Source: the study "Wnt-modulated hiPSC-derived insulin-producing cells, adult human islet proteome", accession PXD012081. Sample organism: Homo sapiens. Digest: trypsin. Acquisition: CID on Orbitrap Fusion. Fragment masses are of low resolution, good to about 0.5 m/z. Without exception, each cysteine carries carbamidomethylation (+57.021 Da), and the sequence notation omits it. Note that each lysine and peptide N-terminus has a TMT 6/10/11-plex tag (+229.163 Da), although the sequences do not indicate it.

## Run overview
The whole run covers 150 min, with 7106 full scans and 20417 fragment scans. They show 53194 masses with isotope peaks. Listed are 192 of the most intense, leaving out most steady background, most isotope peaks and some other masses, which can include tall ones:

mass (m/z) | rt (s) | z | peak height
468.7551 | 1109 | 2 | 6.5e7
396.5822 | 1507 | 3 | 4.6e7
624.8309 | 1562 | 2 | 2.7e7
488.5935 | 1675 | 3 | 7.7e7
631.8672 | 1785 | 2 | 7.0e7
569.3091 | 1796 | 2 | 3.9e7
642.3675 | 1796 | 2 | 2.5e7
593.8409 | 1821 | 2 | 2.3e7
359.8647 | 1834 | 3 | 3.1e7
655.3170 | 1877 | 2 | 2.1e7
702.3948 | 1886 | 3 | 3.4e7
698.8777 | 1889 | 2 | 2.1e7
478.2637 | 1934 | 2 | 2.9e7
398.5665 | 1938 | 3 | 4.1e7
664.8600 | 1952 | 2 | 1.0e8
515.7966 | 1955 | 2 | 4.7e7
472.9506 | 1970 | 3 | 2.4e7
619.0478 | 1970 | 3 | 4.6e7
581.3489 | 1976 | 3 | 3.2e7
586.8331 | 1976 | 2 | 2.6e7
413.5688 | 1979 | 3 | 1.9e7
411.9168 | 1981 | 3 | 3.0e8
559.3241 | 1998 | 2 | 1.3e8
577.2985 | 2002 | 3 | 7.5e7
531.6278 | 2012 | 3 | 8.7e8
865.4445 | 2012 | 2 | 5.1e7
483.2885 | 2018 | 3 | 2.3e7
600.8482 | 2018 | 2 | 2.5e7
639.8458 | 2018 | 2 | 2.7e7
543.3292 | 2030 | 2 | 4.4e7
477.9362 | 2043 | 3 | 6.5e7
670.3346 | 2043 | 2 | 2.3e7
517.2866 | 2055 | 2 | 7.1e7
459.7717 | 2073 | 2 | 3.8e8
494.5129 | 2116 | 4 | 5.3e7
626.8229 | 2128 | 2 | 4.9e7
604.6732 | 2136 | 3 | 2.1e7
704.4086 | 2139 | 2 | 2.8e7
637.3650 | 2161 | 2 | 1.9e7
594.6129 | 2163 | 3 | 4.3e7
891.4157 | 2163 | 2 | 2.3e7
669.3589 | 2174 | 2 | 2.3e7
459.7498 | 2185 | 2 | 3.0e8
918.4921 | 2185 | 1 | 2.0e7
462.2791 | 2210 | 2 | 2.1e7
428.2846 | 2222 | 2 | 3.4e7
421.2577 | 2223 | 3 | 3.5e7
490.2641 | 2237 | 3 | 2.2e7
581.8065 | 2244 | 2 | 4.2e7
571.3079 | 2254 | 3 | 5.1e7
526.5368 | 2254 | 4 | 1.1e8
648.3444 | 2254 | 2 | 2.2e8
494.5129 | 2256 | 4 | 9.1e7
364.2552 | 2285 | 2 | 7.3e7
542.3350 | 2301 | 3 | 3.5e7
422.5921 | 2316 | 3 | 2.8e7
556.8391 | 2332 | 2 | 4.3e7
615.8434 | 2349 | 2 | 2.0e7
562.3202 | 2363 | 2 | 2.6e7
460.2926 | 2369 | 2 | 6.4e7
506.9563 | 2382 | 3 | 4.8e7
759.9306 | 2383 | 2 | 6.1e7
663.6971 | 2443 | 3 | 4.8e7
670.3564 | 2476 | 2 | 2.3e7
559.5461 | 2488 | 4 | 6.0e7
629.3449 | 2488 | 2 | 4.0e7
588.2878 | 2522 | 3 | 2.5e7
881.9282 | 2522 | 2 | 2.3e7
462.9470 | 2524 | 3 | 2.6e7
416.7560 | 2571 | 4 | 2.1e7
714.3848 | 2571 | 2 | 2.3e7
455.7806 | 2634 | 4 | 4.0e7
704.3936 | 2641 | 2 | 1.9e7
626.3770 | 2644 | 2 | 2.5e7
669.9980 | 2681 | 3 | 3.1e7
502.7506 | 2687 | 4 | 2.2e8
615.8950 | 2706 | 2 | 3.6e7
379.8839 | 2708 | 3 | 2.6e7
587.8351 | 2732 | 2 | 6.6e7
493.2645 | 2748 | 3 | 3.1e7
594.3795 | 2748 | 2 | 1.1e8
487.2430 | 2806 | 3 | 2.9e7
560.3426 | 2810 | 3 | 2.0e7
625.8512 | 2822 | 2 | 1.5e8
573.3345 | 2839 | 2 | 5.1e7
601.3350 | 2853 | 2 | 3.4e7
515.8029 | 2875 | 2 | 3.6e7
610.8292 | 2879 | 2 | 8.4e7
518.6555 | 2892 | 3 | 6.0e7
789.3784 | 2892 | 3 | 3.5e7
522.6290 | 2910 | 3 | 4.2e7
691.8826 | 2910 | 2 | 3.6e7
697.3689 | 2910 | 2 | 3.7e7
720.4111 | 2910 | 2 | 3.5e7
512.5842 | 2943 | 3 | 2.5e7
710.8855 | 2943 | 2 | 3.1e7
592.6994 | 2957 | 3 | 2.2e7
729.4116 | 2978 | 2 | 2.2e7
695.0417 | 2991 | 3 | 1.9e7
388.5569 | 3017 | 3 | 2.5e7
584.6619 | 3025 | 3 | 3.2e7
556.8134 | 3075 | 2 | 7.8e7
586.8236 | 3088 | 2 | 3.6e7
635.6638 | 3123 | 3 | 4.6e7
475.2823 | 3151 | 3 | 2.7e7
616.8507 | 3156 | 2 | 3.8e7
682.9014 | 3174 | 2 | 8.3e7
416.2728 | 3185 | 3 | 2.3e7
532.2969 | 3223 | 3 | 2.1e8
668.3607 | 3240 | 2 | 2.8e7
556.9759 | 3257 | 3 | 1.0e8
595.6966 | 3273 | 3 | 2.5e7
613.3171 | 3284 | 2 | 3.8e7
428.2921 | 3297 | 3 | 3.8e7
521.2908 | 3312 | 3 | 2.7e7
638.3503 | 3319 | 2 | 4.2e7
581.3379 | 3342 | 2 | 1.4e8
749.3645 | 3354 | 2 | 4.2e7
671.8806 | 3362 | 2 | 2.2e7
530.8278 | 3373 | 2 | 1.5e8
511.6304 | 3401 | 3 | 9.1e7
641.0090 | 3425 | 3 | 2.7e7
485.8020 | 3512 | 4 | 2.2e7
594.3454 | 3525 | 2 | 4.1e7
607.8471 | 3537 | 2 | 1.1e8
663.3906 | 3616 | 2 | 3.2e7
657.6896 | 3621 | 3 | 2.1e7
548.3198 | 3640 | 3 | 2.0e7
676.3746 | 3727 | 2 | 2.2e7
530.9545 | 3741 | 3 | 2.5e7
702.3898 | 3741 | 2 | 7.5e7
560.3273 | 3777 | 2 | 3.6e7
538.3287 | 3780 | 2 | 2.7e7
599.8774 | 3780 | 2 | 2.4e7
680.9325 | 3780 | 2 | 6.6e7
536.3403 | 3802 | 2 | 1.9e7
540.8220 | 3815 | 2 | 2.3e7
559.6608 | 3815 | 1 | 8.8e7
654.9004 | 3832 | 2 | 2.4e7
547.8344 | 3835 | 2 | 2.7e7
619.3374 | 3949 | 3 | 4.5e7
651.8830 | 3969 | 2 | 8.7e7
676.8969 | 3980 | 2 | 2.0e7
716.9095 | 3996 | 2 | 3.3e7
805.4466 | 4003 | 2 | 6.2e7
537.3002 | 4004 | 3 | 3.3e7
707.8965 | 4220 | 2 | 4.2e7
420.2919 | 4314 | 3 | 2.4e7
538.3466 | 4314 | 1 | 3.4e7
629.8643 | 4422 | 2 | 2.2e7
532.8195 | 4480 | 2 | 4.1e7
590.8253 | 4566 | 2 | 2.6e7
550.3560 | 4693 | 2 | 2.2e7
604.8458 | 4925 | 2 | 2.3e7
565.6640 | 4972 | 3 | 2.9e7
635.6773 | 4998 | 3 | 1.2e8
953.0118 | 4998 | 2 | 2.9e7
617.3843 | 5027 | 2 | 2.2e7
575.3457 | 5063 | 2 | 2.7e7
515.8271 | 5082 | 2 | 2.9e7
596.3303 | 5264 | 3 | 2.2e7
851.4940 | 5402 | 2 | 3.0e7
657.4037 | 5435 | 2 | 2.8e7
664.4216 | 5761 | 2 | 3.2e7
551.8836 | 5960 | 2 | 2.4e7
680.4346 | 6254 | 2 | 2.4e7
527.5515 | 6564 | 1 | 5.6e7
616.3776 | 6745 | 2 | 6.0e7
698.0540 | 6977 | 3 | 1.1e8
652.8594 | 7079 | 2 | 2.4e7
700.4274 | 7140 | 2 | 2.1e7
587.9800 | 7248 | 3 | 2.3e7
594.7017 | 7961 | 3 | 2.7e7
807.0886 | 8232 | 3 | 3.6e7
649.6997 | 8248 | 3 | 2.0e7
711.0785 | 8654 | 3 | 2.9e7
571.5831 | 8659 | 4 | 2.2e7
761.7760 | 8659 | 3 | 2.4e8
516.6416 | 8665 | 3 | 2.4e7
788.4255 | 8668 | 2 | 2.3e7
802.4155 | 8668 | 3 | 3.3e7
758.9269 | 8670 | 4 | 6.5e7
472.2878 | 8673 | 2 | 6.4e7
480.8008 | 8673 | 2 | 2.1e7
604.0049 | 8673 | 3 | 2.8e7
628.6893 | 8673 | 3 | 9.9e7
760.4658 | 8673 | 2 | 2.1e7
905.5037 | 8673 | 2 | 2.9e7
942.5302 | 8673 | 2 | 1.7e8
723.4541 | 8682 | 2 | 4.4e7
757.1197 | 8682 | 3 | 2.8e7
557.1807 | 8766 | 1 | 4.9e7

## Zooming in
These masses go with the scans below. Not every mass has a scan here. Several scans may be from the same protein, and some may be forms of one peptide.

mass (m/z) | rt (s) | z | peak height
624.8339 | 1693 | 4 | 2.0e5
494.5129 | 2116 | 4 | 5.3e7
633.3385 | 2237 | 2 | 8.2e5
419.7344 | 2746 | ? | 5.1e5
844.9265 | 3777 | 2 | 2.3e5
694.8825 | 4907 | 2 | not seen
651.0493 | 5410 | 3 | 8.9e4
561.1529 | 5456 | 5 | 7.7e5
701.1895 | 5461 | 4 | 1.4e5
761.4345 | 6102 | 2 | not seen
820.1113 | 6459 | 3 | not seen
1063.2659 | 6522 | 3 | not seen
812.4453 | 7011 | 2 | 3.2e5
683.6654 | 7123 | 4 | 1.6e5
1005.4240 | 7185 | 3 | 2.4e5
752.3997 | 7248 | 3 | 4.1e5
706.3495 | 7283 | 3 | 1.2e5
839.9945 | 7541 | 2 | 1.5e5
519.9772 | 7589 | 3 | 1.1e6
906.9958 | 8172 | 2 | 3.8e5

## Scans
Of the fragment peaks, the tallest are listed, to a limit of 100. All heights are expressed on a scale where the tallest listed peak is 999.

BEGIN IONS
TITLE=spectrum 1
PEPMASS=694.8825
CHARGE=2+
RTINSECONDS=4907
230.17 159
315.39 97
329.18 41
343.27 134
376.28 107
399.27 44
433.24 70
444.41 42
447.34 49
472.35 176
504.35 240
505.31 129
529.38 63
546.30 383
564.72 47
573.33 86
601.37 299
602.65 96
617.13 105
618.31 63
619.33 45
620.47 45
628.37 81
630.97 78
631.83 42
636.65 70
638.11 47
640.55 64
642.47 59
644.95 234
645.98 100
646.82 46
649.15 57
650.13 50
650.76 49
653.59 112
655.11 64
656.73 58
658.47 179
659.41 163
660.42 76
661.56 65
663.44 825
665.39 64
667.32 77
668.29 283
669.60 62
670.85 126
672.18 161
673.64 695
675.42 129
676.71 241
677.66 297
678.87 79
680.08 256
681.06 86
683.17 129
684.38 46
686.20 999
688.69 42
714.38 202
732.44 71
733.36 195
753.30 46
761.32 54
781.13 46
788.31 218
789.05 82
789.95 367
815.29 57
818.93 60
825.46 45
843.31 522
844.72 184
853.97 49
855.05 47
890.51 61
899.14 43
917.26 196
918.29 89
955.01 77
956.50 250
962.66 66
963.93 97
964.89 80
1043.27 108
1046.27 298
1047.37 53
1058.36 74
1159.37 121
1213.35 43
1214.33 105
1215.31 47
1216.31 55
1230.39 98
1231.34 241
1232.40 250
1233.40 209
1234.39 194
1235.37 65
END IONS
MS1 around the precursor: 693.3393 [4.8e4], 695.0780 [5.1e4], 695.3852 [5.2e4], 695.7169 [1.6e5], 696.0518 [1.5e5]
Putative peptide: LEELELSGNR - 0.99
Protein: Leucine-rich repeat-containing protein 4B (LRRC4B, Q9NT99)
Annotation: 343.27: b1, 433.24: y4, 472.35: b2, 546.30: y5, 573.33: a3, 601.37: b3, 675.42: y6, 686.20: precursor-H2O^2, 714.38: b4, 788.31: y7, 825.46: b5-H2O, 843.31: b5, 917.26: y8, 918.29: y8 iso1, 956.50: b6, 1046.27: y9, 1047.37: y9 iso1

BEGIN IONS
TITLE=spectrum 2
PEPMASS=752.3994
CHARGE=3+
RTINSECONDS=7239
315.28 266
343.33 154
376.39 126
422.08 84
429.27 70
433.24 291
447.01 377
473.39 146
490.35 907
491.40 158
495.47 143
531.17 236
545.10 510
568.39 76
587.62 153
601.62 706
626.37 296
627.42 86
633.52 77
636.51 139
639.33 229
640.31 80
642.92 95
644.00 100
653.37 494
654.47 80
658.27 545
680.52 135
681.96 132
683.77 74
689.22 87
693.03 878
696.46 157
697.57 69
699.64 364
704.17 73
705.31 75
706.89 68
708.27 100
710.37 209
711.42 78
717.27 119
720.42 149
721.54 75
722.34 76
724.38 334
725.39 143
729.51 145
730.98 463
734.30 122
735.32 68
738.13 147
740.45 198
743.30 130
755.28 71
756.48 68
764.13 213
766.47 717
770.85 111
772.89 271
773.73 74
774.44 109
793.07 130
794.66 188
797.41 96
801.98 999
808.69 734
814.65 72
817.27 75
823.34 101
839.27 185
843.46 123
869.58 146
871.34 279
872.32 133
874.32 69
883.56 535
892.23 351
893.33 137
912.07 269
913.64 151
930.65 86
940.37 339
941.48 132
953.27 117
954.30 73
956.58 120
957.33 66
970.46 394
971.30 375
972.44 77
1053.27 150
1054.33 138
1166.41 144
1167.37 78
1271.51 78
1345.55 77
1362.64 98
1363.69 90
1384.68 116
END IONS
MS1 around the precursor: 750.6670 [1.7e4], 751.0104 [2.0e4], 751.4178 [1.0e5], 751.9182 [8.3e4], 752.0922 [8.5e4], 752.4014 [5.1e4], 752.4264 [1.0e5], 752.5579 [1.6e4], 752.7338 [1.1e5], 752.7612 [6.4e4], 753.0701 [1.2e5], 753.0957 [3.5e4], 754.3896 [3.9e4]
Putative peptide: LPQQFQGDQLM(ox)AYGGK - 0.99
Protein: Laminin subunit alpha-1 (LAMA1, P25391)
Annotation: 315.28: a1, 343.33: b1, 433.24: y2, 490.35: y3, 491.40: y3 iso1, 568.39: b3, 636.51: b9^2, 642.92: y10^2, 653.37: y4, 654.47: y4 iso1, 683.77: b10-H2O^2, 693.03: b10^2, 696.46: b4, 697.57: b4 iso1, 706.89: y11^2, 724.38: y5, 725.39: y5 iso1, 766.47: b11^2, 793.07: b12-H2O^2, 801.98: b12^2, 843.46: b5, 871.34: y6, 872.32: y6 iso1, 874.32: b13-H2O^2, 883.56: b13^2, 912.07: b14^2, 940.37: b15^2, 1271.51: b9, 1384.68: b10

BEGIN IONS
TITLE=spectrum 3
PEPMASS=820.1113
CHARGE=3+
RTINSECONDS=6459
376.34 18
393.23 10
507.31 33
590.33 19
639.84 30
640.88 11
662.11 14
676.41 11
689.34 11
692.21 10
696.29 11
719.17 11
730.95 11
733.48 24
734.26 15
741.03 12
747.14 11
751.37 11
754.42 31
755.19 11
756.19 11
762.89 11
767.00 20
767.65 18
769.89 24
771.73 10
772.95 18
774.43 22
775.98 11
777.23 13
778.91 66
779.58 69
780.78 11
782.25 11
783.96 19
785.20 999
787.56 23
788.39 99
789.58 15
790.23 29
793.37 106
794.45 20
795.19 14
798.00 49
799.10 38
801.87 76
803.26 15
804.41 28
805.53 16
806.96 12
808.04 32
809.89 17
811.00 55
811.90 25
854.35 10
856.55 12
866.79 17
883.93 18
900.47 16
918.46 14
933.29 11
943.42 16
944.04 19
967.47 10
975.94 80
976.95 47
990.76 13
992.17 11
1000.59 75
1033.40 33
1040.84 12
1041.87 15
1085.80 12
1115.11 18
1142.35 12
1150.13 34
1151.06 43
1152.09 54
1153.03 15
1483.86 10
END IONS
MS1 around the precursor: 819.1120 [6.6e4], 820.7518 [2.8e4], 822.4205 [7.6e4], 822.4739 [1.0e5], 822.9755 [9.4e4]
Putative peptide: YIGEEESAKLQEDMK picked at isotope +1 - 0.85
Protein: Calmodulin-regulated spectrin-associated protein 1 (CAMSAP1, Q5T5Y3)
Annotation: 507.31: y2, 754.42: y9^2, 790.23: b10^2, 793.37: a5, 975.94: b13^2

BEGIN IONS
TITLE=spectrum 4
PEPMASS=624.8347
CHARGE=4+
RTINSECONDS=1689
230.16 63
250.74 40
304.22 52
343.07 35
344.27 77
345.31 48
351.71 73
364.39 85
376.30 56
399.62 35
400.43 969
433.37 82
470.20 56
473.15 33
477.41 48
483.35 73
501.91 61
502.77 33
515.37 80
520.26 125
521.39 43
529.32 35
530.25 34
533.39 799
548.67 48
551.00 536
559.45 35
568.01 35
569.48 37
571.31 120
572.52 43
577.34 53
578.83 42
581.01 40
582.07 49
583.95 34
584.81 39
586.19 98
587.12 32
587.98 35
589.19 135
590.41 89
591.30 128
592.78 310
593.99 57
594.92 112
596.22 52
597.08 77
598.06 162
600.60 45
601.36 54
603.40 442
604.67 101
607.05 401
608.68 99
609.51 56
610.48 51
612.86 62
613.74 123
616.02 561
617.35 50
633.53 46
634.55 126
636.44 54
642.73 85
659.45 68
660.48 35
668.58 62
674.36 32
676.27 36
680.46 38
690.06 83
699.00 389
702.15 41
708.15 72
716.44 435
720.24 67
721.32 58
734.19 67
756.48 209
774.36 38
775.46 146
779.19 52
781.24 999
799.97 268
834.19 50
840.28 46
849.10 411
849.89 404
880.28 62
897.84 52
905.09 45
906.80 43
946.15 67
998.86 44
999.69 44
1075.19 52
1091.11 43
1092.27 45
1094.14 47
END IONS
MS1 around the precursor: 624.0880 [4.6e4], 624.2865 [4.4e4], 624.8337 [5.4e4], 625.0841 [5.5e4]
Putative peptide: RNPSDVSDESDKSTSGK - 0.98
Protein: Neuron navigator 2 (NAV2, Q8IVL1)
Annotation: 376.30: y1, 400.43: b5^2, 433.37: y2, 520.26: y3, 521.39: y3 iso1, 533.39: y6^2, 551.00: b8^2, 634.55: y8^2, 690.06: y9-H2O^2, 699.00: y9^2, 716.44: b11^2, 756.48: y10^2, 799.97: y11^2

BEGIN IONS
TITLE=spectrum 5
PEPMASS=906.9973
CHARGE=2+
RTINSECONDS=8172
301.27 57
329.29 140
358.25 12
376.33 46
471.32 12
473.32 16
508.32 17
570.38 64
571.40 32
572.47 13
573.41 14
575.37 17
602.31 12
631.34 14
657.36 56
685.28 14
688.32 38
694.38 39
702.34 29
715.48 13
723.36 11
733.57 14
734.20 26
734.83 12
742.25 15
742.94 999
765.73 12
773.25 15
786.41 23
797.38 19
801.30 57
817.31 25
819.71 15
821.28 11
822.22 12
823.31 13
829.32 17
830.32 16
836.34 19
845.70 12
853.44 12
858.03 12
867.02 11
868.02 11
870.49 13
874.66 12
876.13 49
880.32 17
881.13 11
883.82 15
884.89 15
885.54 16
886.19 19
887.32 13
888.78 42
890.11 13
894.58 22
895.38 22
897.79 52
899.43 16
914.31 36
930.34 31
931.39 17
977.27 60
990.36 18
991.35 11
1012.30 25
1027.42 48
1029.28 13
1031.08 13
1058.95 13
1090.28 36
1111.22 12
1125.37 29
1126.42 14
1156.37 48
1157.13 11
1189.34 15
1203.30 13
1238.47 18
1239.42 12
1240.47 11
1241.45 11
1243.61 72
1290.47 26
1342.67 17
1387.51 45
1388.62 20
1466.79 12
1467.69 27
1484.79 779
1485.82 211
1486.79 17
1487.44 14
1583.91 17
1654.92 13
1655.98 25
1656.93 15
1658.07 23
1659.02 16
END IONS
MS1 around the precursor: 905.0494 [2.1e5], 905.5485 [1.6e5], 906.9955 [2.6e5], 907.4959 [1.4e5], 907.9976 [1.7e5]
Putative peptide: VPPSLLCEINTNAR - 0.99
Protein: p21-activated protein kinase-interacting protein 1 (PAK1IP1, Q9NWT1)
Annotation: 301.27: a1, 329.29: b1, 688.32: y6, 694.38: y12^2, 742.94: y13^2, 817.31: y7, 897.79: precursor-H2O^2, 977.27: y8, 1090.28: y9, 1125.37: b8, 1126.42: b8 iso1, 1290.47: y11, 1387.51: y12, 1388.62: y12 iso1, 1467.69: y13-NH3, 1484.79: y13, 1485.82: y13 iso1

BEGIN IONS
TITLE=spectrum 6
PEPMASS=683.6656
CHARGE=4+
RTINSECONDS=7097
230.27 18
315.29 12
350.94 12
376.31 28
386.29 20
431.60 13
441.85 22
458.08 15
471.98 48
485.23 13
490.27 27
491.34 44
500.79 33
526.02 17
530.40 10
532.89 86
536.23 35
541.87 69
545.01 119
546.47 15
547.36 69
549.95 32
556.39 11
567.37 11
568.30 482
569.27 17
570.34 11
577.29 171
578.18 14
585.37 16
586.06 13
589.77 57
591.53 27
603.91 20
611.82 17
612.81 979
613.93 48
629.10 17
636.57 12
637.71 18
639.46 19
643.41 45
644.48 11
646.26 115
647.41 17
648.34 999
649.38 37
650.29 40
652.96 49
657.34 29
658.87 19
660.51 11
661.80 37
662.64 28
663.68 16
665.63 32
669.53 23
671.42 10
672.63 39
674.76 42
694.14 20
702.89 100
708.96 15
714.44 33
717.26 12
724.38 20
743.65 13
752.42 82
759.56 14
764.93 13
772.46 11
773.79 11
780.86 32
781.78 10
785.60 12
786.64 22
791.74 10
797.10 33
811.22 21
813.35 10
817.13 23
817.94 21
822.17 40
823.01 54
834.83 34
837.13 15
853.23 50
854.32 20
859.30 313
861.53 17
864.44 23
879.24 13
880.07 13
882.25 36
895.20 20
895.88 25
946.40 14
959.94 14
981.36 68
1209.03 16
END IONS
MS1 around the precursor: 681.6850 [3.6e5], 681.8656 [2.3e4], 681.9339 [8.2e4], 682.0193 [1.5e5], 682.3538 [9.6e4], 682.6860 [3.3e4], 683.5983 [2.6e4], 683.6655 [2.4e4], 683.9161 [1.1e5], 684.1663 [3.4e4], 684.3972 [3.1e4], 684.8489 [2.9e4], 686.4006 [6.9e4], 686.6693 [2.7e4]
Putative peptide: IKLEGVAEETDNLQKK - 0.90
Protein: Laminin subunit alpha-1 (LAMA1, P25391)
Annotation: 376.31: y1, 545.01: y5^2, 714.44: b9^2

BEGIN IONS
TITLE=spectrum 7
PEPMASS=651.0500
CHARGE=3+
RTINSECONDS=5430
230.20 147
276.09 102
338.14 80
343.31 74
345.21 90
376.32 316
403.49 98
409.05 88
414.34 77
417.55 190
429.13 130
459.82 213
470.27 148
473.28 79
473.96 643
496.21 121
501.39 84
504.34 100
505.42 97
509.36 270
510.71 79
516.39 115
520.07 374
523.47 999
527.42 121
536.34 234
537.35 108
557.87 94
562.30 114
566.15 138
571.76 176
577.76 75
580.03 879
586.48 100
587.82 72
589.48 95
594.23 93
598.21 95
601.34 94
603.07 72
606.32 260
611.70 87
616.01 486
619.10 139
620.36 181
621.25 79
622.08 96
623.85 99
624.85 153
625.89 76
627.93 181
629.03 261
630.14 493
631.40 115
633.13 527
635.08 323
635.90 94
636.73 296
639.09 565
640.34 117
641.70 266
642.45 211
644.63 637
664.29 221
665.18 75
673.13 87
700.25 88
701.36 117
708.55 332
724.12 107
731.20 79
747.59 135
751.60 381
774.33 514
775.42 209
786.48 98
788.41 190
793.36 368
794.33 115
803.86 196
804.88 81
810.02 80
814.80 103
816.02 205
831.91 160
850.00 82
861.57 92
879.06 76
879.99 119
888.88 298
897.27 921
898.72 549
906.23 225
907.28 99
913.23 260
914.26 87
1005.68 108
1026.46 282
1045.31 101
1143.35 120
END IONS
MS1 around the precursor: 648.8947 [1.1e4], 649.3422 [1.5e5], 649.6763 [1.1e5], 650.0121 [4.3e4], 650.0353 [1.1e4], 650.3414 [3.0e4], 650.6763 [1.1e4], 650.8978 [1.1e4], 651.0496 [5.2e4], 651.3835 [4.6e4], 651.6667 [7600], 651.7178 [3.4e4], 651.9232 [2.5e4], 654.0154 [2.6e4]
Putative peptide: DKMLVIEQCK - 0.99
Protein: T-complex protein 1 subunit epsilon (CCT5, P48643)
Annotation: 345.21: b1, 376.32: y1, 417.55: b3^2, 473.96: b4^2, 523.47: b5^2, 536.34: y2, 537.35: y2 iso1, 580.03: b6^2, 644.63: b7^2, 664.29: y3, 665.18: y3 iso1, 708.55: b8^2, 788.41: b9^2, 793.36: y4, 794.33: y4 iso1, 1005.68: y6

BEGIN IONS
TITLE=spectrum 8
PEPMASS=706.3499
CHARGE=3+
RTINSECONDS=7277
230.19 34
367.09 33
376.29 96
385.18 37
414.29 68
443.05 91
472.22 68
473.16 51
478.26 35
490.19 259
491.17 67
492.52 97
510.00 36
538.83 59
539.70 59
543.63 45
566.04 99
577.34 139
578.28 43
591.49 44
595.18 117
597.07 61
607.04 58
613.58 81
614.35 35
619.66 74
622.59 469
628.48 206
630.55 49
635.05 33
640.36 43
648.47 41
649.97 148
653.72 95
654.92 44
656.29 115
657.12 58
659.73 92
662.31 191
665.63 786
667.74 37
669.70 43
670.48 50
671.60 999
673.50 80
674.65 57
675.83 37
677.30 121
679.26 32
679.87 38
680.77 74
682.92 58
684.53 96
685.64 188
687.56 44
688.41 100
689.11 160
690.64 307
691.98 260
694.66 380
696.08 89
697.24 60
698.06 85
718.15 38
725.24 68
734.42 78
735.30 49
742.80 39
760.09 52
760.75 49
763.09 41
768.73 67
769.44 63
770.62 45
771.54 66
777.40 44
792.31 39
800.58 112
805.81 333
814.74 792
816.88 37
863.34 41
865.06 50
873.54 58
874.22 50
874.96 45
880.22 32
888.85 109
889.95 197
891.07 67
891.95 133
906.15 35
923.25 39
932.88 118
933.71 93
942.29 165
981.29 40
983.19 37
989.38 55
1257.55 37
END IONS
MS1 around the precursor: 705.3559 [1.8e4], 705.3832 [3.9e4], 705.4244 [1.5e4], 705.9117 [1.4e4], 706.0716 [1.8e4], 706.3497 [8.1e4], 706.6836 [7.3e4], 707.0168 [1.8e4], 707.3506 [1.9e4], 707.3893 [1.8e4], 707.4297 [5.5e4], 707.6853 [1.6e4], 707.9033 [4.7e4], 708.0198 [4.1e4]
Putative peptide: AFELHGVFLHSCPGTES - 0.99
Protein: Laminin subunit alpha-1 (LAMA1, P25391)
Annotation: 443.05: b6^2, 472.22: y5-H2O, 490.19: y5, 491.17: y5 iso1, 492.52: b7^2, 566.04: b8^2, 577.34: b3, 578.28: b3 iso1, 613.58: b9-H2O^2, 622.59: b9^2, 628.48: b15^3, 662.31: a4, 671.60: b16^3, 690.64: b10^2 or b4, 734.42: b11^2, 814.74: b12^2, 874.22: y8, 932.88: b15-H2O^2, 942.29: b15^2

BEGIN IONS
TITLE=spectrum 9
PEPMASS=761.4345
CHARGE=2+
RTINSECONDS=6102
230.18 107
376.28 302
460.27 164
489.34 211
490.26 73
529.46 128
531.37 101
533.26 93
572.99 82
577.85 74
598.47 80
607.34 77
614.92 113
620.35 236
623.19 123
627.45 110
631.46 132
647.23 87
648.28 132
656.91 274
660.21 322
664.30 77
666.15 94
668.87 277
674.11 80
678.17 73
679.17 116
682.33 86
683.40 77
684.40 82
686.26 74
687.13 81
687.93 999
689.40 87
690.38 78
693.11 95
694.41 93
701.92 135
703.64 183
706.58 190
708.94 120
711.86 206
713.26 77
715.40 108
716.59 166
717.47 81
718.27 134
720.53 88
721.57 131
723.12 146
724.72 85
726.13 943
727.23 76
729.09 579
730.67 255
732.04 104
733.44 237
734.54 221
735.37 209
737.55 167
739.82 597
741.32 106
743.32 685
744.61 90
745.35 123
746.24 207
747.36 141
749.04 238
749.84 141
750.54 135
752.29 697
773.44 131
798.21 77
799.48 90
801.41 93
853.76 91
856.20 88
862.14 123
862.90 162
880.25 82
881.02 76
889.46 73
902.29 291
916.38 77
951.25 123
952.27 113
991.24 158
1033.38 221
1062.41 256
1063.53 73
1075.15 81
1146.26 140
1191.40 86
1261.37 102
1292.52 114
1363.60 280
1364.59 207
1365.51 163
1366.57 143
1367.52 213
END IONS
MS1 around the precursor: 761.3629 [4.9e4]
Putative peptide: TEAELEMLK - 0.99
Protein: Nesprin-2 (SYNE2, Q8WXH0)
Annotation: 376.28: y1, 460.27: b2, 489.34: y2, 490.26: y2 iso1, 531.37: b3, 620.35: y3, 660.21: b4, 752.29: precursor-H2O^2, 773.44: b5, 902.29: b6, 1033.38: b7, 1062.41: y7, 1063.53: y7 iso1, 1191.40: y8

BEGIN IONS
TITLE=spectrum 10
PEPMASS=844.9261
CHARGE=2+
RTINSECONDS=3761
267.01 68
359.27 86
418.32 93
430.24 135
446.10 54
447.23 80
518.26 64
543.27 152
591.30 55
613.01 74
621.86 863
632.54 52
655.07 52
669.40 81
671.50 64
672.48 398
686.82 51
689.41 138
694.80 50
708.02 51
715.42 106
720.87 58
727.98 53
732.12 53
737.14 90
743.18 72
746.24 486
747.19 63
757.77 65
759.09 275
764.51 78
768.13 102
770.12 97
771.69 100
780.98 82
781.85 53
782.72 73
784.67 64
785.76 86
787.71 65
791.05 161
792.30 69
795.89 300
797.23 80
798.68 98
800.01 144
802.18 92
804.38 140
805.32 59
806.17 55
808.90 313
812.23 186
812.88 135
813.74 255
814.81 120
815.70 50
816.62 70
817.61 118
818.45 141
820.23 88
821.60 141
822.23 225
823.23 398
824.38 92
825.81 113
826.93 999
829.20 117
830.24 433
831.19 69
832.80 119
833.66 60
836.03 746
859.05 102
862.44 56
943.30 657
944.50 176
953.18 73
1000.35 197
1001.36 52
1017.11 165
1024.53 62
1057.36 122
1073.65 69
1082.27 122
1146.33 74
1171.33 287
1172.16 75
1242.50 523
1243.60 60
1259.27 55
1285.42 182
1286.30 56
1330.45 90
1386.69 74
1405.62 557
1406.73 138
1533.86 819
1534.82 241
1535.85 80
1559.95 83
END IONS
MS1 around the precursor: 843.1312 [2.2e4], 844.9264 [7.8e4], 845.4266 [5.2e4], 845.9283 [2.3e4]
Putative peptide: EAIESAIGGNAYQH - 0.99
Protein: Dynein light chain Tctex-type 1 (DYNLT1, P63172)
Annotation: 267.01: y2-NH3, 359.27: b1, 430.24: b2 or y8^2, 447.23: y3, 518.26: y4, 543.27: b3, 672.48: b4, 746.24: y7, 747.19: y7 iso1, 759.09: b5, 802.18: a6, 812.23: b6-H2O, 830.24: b6, 831.19: b6 iso1, 836.03: precursor-H2O^2, 859.05: y8, 943.30: b7, 944.50: b7 iso1, 1000.35: b8, 1001.36: b8 iso1, 1017.11: y10, 1057.36: b9, 1146.33: y11, 1171.33: b10, 1172.16: b10 iso1, 1242.50: b11, 1243.60: b11 iso1, 1330.45: y13, 1405.62: b12, 1406.73: b12 iso1, 1533.86: b13, 1534.82: b13 iso1

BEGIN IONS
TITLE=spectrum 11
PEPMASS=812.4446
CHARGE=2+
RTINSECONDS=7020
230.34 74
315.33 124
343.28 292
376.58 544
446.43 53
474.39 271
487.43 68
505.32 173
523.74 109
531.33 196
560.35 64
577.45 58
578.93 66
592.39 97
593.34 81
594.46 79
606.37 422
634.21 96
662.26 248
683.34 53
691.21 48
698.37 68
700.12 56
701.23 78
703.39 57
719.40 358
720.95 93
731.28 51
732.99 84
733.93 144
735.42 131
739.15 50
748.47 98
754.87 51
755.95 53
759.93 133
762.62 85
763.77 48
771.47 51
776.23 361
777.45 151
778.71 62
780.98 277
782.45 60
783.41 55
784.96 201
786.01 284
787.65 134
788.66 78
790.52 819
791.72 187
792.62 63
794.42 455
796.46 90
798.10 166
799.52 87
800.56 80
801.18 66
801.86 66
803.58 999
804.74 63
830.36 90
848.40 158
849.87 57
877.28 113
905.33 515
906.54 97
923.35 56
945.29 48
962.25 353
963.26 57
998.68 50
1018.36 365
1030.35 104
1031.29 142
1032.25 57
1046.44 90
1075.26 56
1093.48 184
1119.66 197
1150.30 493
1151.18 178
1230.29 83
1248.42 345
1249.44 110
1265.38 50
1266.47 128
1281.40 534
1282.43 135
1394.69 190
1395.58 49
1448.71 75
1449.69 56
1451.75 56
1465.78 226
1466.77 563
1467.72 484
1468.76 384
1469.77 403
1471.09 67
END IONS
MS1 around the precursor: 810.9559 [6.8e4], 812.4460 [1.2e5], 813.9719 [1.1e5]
Putative peptide: LMGMNEITEK - 0.99
Protein: AP-3 complex subunit beta-2 (AP3B2, Q13367)
Annotation: 315.33: a1, 343.28: b1, 474.39: b2, 505.32: y2, 531.33: b3, 606.37: y3, 634.21: a4, 662.26: b4, 701.23: y4-H2O, 719.40: y4, 776.23: b5, 803.58: precursor-H2O^2, 830.36: y5-H2O, 848.40: y5, 905.33: b6, 962.25: y6, 963.26: y6 iso1, 1018.36: b7, 1093.48: y7, 1119.66: b8, 1150.30: y8, 1151.18: y8 iso1, 1248.42: b9, 1249.44: b9 iso1, 1281.40: y9, 1282.43: y9 iso1

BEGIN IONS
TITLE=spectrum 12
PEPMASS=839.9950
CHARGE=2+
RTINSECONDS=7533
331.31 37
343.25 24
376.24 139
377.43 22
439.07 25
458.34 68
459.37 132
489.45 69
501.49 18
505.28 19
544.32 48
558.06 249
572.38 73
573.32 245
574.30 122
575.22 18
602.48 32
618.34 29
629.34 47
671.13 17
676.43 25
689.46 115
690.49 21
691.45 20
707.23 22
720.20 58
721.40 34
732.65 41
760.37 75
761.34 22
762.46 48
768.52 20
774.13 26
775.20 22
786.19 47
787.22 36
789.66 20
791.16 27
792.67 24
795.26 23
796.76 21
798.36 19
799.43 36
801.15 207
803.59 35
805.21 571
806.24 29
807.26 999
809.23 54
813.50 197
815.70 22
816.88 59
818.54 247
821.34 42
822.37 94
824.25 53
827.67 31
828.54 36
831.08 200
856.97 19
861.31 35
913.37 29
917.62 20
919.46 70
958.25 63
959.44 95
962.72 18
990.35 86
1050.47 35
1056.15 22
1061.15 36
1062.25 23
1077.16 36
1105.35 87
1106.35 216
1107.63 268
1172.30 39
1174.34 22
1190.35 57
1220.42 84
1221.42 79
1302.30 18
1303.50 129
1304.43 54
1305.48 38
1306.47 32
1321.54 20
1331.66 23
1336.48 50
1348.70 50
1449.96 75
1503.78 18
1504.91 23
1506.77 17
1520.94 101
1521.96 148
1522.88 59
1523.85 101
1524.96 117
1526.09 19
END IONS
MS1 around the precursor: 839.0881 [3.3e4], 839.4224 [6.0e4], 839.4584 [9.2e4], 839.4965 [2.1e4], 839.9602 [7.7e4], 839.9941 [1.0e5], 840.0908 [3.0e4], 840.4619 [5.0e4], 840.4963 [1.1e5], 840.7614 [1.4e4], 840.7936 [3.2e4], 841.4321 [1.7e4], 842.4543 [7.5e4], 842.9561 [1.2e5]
Putative peptide: TQIGMTESLLK - 0.99
Protein: Nesprin-2 (SYNE2, Q8WXH0)
Annotation: 331.31: b1, 376.24: y1, 377.43: y1 iso1, 459.37: b2, 489.45: y2, 544.32: a3, 572.38: b3, 602.48: y3, 629.34: b4, 689.46: y4, 690.49: y4 iso1, 760.37: b5, 761.34: b5 iso1, 818.54: y5, 831.08: precursor-H2O^2, 861.31: b6, 919.46: y6, 990.35: b7, 1050.47: y7, 1107.63: y8, 1220.42: y9, 1221.42: y9 iso1, 1303.50: b10, 1304.43: b10 iso1, 1331.66: y10-NH3, 1348.70: y10

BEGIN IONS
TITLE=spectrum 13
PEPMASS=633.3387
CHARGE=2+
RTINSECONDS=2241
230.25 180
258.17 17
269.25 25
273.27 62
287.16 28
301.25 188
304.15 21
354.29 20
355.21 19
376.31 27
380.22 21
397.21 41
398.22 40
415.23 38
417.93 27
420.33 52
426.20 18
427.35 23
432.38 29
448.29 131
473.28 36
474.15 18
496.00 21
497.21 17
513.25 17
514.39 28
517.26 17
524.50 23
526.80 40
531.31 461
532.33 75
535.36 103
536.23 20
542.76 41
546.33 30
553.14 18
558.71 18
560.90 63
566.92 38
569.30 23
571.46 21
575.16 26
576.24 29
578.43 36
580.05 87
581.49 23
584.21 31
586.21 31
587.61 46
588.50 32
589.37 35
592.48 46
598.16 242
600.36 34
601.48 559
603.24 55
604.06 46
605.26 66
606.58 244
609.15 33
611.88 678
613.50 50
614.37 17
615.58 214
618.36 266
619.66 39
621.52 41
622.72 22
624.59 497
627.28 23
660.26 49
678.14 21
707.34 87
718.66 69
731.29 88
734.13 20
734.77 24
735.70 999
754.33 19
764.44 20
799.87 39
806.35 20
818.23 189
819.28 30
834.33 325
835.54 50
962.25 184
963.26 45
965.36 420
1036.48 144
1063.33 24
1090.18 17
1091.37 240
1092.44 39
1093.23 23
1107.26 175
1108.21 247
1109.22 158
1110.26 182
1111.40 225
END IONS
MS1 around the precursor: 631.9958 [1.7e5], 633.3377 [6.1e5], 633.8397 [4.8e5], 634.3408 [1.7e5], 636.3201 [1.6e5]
Putative peptide: AFSAEVQER - 0.99
Protein: Rho guanine nucleotide exchange factor 40 (ARHGEF40, Q8TER5)
Annotation: 273.27: a1, 287.16: y2-NH3, 301.25: b1, 304.15: y2, 415.23: y3-NH3, 420.33: a2, 432.38: y3, 448.29: b2, 531.31: y4, 532.33: y4 iso1, 535.36: b3, 536.23: b3 iso1, 624.59: precursor-H2O^2, 660.26: y5, 707.34: a5, 731.29: y6, 818.23: y7, 819.28: y7 iso1, 834.33: b6, 962.25: b7, 963.26: b7 iso1, 965.36: y8, 1091.37: b8, 1092.44: b8 iso1

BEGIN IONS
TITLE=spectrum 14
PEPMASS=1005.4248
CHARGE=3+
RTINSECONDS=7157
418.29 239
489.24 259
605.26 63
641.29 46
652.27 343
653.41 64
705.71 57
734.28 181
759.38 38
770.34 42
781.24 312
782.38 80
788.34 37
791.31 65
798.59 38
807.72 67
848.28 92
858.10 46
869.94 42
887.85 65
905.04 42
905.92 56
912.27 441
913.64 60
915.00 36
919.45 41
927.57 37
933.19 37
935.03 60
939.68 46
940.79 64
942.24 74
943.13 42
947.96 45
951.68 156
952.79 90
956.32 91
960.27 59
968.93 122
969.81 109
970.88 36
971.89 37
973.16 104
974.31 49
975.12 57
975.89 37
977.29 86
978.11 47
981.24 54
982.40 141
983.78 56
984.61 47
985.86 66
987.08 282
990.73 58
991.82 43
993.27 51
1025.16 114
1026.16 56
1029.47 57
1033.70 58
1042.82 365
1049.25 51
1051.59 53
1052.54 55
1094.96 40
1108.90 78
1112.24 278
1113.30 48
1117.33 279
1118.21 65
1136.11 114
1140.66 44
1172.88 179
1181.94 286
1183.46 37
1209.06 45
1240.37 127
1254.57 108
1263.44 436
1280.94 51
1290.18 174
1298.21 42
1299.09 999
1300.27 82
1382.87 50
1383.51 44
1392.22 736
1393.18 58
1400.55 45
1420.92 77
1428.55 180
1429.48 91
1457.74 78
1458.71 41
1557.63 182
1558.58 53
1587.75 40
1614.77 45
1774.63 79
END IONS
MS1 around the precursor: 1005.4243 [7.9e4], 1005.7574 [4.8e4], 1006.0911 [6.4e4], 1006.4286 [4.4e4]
Putative peptide: CSQEGGGSGSYEEGCQSLMEYAWGR - 0.99
Protein: p53 apoptosis effector related to PMP-22 (PERP, Q96FX8)
Annotation: 418.29: y3, 489.24: y4, 605.26: b3, 652.27: y5, 653.41: y5 iso1, 734.28: b4, 781.24: y6, 782.38: y6 iso1, 791.31: b5, 807.72: b14^2, 848.28: b6, 887.85: b15^2, 912.27: y7, 951.68: b16^2, 1025.16: y8, 1026.16: y8 iso1, 1042.82: b18-H2O^2, 1049.25: b9, 1112.24: y9 or y20^2, 1117.33: b19^2, 1172.88: b20-H2O^2, 1181.94: b20^2, 1240.37: y10, 1254.57: b21-H2O^2, 1263.44: b21^2, 1290.18: b22-H2O^2, 1299.09: b22^2, 1392.22: b23^2, 1400.55: y11, 1428.55: b12, 1429.48: b12 iso1, 1557.63: b13, 1558.58: b13 iso1, 1774.63: b15

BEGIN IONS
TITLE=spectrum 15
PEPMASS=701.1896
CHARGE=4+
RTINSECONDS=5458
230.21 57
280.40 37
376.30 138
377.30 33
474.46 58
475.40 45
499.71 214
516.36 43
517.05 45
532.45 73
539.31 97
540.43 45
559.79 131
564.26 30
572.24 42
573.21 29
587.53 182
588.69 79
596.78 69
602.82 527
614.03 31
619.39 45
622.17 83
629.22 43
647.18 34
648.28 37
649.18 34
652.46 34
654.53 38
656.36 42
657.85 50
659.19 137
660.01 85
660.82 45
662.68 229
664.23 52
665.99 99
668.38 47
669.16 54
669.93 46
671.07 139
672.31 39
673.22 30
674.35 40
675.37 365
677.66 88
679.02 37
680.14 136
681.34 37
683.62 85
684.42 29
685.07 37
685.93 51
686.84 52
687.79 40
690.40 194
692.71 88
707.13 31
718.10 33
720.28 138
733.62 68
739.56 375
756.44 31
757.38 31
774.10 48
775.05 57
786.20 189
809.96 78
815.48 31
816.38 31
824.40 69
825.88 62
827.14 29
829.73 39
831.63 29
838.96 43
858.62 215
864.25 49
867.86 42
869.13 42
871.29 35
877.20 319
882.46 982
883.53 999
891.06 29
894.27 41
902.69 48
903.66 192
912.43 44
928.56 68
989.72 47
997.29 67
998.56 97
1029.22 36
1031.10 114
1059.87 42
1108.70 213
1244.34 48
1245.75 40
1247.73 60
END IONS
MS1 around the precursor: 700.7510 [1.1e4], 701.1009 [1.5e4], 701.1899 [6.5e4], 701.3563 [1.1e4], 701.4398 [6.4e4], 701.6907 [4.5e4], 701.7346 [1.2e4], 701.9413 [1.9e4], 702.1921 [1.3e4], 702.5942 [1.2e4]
Putative peptide: KPPTDEELKETIKK - 0.98
Protein: Protein DEK (DEK, P35659)
Annotation: 376.30: y1, 377.30: y1 iso1, 499.71: b5^2, 587.53: b1, 588.69: b1 iso1, 602.82: y9^3, 733.62: y2, 739.56: y13^3, 774.10: y7^2, 882.46: b4

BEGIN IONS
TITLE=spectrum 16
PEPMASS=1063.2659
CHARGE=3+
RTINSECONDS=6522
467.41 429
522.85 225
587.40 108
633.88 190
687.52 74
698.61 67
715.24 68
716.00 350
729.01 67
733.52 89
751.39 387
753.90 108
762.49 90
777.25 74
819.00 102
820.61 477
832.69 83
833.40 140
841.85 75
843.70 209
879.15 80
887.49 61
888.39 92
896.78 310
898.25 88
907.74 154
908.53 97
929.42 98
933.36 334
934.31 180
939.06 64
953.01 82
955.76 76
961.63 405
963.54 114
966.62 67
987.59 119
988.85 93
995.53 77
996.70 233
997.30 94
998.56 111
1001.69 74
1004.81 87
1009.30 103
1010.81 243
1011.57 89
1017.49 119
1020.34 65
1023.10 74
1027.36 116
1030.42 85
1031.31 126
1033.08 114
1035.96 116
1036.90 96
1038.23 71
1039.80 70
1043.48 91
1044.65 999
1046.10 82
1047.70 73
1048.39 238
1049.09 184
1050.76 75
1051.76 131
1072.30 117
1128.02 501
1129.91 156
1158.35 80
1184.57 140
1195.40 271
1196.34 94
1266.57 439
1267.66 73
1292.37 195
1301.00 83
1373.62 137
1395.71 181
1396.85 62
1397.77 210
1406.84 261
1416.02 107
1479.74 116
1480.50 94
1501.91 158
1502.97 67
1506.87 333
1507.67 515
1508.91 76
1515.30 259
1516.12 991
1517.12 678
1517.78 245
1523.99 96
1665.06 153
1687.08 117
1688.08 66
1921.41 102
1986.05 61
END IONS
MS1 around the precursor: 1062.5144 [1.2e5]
Putative peptide: KQTIDNSQGAYQEAFDISKK - 0.99
Protein: 14-3-3 protein theta (YWHAQ, P27348)
Annotation: 467.41: y4^2, 522.85: b5^2, 587.40: b1, 633.88: y7^2, 716.00: b9^2, 733.52: y2, 751.39: b10^2, 762.49: y9^2, 820.61: y3, 832.69: b11^2, 843.70: y10^2, 879.15: y11^2, 896.78: b12^2, 907.74: y12^2, 929.42: b4, 933.36: y4, 934.31: y4 iso1, 961.63: b13^2, 996.70: b14^2, 1027.36: b5-NH3, 1030.42: y5-H2O, 1044.65: b5, 1048.39: y5, 1072.30: y15^2, 1128.02: b16^2, 1129.91: y16^2, 1158.35: b6, 1184.57: b17^2, 1195.40: y6, 1196.34: y6 iso1, 1266.57: y7, 1267.66: y7 iso1, 1301.00: y19^2, 1373.62: b8, 1395.71: y8, 1396.85: y8 iso1, 1397.77: b19-H2O^2, 1406.84: b19^2

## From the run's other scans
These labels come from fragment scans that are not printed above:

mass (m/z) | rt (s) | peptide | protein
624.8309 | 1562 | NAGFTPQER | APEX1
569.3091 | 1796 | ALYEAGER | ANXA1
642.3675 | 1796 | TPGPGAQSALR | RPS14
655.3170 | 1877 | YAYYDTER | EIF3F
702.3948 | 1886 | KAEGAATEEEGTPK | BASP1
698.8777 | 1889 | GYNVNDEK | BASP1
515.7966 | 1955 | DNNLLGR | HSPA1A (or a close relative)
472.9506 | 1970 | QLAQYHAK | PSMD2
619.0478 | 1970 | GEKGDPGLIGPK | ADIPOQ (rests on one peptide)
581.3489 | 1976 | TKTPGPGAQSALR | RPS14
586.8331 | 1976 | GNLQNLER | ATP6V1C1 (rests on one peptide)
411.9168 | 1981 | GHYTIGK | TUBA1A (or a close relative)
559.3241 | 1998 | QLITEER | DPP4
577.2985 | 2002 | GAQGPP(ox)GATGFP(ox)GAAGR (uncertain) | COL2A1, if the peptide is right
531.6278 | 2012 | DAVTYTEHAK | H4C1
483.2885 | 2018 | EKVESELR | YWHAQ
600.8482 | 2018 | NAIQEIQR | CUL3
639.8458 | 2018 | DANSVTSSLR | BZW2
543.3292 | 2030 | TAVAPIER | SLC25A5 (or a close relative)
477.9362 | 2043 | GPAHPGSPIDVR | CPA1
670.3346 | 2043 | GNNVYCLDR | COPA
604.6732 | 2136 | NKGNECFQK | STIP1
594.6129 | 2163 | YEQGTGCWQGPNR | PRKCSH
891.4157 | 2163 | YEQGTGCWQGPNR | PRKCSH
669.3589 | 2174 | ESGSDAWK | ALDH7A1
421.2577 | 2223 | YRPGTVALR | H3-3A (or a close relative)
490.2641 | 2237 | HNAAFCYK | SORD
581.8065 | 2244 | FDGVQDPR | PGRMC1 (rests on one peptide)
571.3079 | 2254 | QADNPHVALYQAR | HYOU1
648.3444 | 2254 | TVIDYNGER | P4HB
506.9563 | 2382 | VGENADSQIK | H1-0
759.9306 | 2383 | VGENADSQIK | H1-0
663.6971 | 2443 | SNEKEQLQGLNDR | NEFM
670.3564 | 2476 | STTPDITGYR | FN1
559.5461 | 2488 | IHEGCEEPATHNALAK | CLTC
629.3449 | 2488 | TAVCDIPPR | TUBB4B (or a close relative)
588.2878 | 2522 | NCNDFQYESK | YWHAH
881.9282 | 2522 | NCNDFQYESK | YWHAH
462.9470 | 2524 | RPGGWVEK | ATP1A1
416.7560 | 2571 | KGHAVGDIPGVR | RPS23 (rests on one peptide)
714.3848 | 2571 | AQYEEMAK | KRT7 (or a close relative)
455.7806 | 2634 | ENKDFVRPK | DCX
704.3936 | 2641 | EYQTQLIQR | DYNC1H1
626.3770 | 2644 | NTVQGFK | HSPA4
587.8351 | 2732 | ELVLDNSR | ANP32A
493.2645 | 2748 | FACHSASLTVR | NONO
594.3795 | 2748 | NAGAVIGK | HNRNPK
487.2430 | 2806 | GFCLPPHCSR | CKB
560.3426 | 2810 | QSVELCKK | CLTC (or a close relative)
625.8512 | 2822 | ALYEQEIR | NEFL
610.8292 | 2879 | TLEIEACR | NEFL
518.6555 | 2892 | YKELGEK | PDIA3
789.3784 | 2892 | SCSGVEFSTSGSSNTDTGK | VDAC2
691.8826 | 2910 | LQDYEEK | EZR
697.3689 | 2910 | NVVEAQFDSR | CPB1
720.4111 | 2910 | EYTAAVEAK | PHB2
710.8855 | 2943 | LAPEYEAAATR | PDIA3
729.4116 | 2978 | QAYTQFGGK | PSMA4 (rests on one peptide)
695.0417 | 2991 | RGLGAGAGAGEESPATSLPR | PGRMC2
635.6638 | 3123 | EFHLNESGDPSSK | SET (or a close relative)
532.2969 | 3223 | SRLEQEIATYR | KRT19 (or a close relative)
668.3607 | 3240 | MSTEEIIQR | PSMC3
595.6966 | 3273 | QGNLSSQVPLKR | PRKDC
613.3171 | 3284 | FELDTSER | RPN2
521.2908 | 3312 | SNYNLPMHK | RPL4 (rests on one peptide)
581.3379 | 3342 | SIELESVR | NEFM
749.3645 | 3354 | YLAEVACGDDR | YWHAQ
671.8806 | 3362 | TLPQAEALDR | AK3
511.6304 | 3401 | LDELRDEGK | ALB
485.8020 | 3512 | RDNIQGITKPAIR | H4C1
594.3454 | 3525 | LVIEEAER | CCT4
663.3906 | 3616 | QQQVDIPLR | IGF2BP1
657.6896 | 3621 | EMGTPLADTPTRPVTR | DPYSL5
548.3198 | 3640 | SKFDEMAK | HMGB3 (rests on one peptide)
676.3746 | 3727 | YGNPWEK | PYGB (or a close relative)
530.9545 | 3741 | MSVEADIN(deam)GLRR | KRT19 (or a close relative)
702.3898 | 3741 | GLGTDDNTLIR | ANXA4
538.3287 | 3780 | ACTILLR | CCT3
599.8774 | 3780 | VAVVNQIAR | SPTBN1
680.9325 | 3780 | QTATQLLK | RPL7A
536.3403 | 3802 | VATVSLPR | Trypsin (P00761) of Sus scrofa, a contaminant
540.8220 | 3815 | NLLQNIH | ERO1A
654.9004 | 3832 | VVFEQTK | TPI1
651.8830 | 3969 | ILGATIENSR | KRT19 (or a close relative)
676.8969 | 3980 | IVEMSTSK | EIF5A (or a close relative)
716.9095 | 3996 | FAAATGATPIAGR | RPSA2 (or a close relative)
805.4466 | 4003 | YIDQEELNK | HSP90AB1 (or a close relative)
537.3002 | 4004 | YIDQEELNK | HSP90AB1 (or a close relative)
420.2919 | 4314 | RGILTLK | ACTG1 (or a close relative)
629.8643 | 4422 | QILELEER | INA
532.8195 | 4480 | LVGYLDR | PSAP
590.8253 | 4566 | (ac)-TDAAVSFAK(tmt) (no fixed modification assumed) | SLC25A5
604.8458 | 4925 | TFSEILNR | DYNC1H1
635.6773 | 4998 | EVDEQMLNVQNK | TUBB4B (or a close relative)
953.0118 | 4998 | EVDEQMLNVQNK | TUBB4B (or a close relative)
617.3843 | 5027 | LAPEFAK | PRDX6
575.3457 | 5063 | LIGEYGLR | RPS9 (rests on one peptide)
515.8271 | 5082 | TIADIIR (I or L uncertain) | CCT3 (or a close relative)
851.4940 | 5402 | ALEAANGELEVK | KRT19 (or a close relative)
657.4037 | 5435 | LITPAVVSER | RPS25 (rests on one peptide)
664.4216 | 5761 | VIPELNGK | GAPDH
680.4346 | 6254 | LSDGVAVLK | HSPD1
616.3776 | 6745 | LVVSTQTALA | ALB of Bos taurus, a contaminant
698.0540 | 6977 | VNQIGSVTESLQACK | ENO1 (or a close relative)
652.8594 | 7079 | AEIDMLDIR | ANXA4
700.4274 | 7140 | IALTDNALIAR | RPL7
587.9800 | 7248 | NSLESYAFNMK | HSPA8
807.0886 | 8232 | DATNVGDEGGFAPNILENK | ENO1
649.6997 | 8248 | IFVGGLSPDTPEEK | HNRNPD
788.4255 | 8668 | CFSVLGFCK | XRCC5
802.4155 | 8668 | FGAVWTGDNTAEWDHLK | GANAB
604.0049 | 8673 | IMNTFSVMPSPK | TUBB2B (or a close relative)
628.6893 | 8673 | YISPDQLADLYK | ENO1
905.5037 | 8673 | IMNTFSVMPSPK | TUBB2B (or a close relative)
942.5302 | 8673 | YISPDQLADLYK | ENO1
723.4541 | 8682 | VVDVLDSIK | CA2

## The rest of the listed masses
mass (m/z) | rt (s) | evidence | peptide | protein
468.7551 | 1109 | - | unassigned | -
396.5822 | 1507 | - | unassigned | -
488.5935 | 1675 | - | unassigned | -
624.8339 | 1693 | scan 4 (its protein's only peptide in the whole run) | RNPSDVSDESDKSTSGK | NAV2 (rests on one peptide)
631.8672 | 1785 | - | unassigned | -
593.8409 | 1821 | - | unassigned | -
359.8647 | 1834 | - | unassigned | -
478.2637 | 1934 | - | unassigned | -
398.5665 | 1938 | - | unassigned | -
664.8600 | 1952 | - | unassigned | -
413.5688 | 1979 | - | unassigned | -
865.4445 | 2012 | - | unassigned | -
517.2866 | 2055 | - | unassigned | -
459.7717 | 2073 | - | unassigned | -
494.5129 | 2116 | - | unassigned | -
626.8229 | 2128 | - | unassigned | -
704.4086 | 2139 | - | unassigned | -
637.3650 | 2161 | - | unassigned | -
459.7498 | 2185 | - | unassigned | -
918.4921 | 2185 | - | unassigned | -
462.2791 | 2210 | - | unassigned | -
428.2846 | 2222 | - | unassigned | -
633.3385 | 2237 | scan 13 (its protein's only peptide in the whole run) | AFSAEVQER | ARHGEF40 (rests on one peptide)
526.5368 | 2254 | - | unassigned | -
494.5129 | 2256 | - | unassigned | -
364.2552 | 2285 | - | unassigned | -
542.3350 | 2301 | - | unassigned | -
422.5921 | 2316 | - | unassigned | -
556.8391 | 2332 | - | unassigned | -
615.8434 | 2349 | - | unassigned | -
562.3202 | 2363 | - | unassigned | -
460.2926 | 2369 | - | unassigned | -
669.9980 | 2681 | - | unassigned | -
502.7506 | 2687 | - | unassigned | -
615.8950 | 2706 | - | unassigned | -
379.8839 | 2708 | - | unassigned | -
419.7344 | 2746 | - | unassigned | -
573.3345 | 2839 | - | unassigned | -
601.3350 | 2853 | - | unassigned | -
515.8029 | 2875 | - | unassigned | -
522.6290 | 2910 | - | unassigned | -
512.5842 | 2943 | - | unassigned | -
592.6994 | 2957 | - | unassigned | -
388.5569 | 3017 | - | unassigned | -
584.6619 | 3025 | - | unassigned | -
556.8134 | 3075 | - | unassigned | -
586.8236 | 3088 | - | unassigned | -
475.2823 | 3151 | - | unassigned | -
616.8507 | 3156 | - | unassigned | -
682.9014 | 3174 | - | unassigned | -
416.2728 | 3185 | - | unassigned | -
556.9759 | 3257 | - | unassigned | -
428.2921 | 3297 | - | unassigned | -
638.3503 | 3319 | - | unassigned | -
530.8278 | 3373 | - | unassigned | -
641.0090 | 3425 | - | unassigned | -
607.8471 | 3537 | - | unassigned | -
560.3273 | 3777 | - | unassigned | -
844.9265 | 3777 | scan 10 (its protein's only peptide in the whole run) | EAIESAIGGNAYQH | DYNLT1 (rests on one peptide)
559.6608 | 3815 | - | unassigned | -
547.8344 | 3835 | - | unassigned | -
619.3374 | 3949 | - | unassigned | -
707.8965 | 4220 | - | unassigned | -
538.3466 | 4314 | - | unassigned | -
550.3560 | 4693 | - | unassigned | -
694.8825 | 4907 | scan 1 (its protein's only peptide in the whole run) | LEELELSGNR | LRRC4B (rests on one peptide)
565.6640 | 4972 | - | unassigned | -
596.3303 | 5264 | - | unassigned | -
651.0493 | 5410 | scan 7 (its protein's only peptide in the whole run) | DKMLVIEQCK | CCT5 (rests on one peptide)
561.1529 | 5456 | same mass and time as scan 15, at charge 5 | KPPTDEELKETIKK | DEK
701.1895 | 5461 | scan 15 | KPPTDEELKETIKK | DEK
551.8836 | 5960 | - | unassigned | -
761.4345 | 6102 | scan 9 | TEAELEMLK | SYNE2
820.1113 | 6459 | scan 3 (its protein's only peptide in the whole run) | YIGEEESAKLQEDMK picked at isotope +1 | CAMSAP1 (rests on one peptide)
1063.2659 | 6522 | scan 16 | KQTIDNSQGAYQEAFDISKK | YWHAQ
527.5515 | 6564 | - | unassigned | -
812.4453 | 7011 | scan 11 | LMGMNEITEK | AP3B2
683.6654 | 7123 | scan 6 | IKLEGVAEETDNLQKK | LAMA1
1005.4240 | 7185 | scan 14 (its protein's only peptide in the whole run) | CSQEGGGSGSYEEGCQSLMEYAWGR | PERP (rests on one peptide)
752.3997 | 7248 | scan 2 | LPQQFQGDQLM(ox)AYGGK | LAMA1
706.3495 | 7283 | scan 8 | AFELHGVFLHSCPGTES | LAMA1
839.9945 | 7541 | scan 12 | TQIGMTESLLK | SYNE2
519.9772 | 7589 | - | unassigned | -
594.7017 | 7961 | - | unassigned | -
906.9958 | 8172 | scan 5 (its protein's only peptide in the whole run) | VPPSLLCEINTNAR | PAK1IP1 (rests on one peptide)
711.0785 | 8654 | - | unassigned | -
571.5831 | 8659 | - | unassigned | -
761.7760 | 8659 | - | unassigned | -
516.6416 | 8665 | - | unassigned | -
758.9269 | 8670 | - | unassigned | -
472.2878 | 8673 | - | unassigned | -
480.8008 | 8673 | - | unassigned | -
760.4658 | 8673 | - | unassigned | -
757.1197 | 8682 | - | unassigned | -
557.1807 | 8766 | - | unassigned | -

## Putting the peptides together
- Scans 2, 6 and 8: 3 peptides of Laminin subunit alpha-1 (LAMA1, P25391). These scans cover residues 1221-1236, 1617-1632 and 3059-3075 of its 3075 residues.
- Scans 9 and 12: 2 peptides of Nesprin-2 (SYNE2, Q8WXH0). These scans cover residues 1759-1769 and 6570-6578 of its 6885 residues.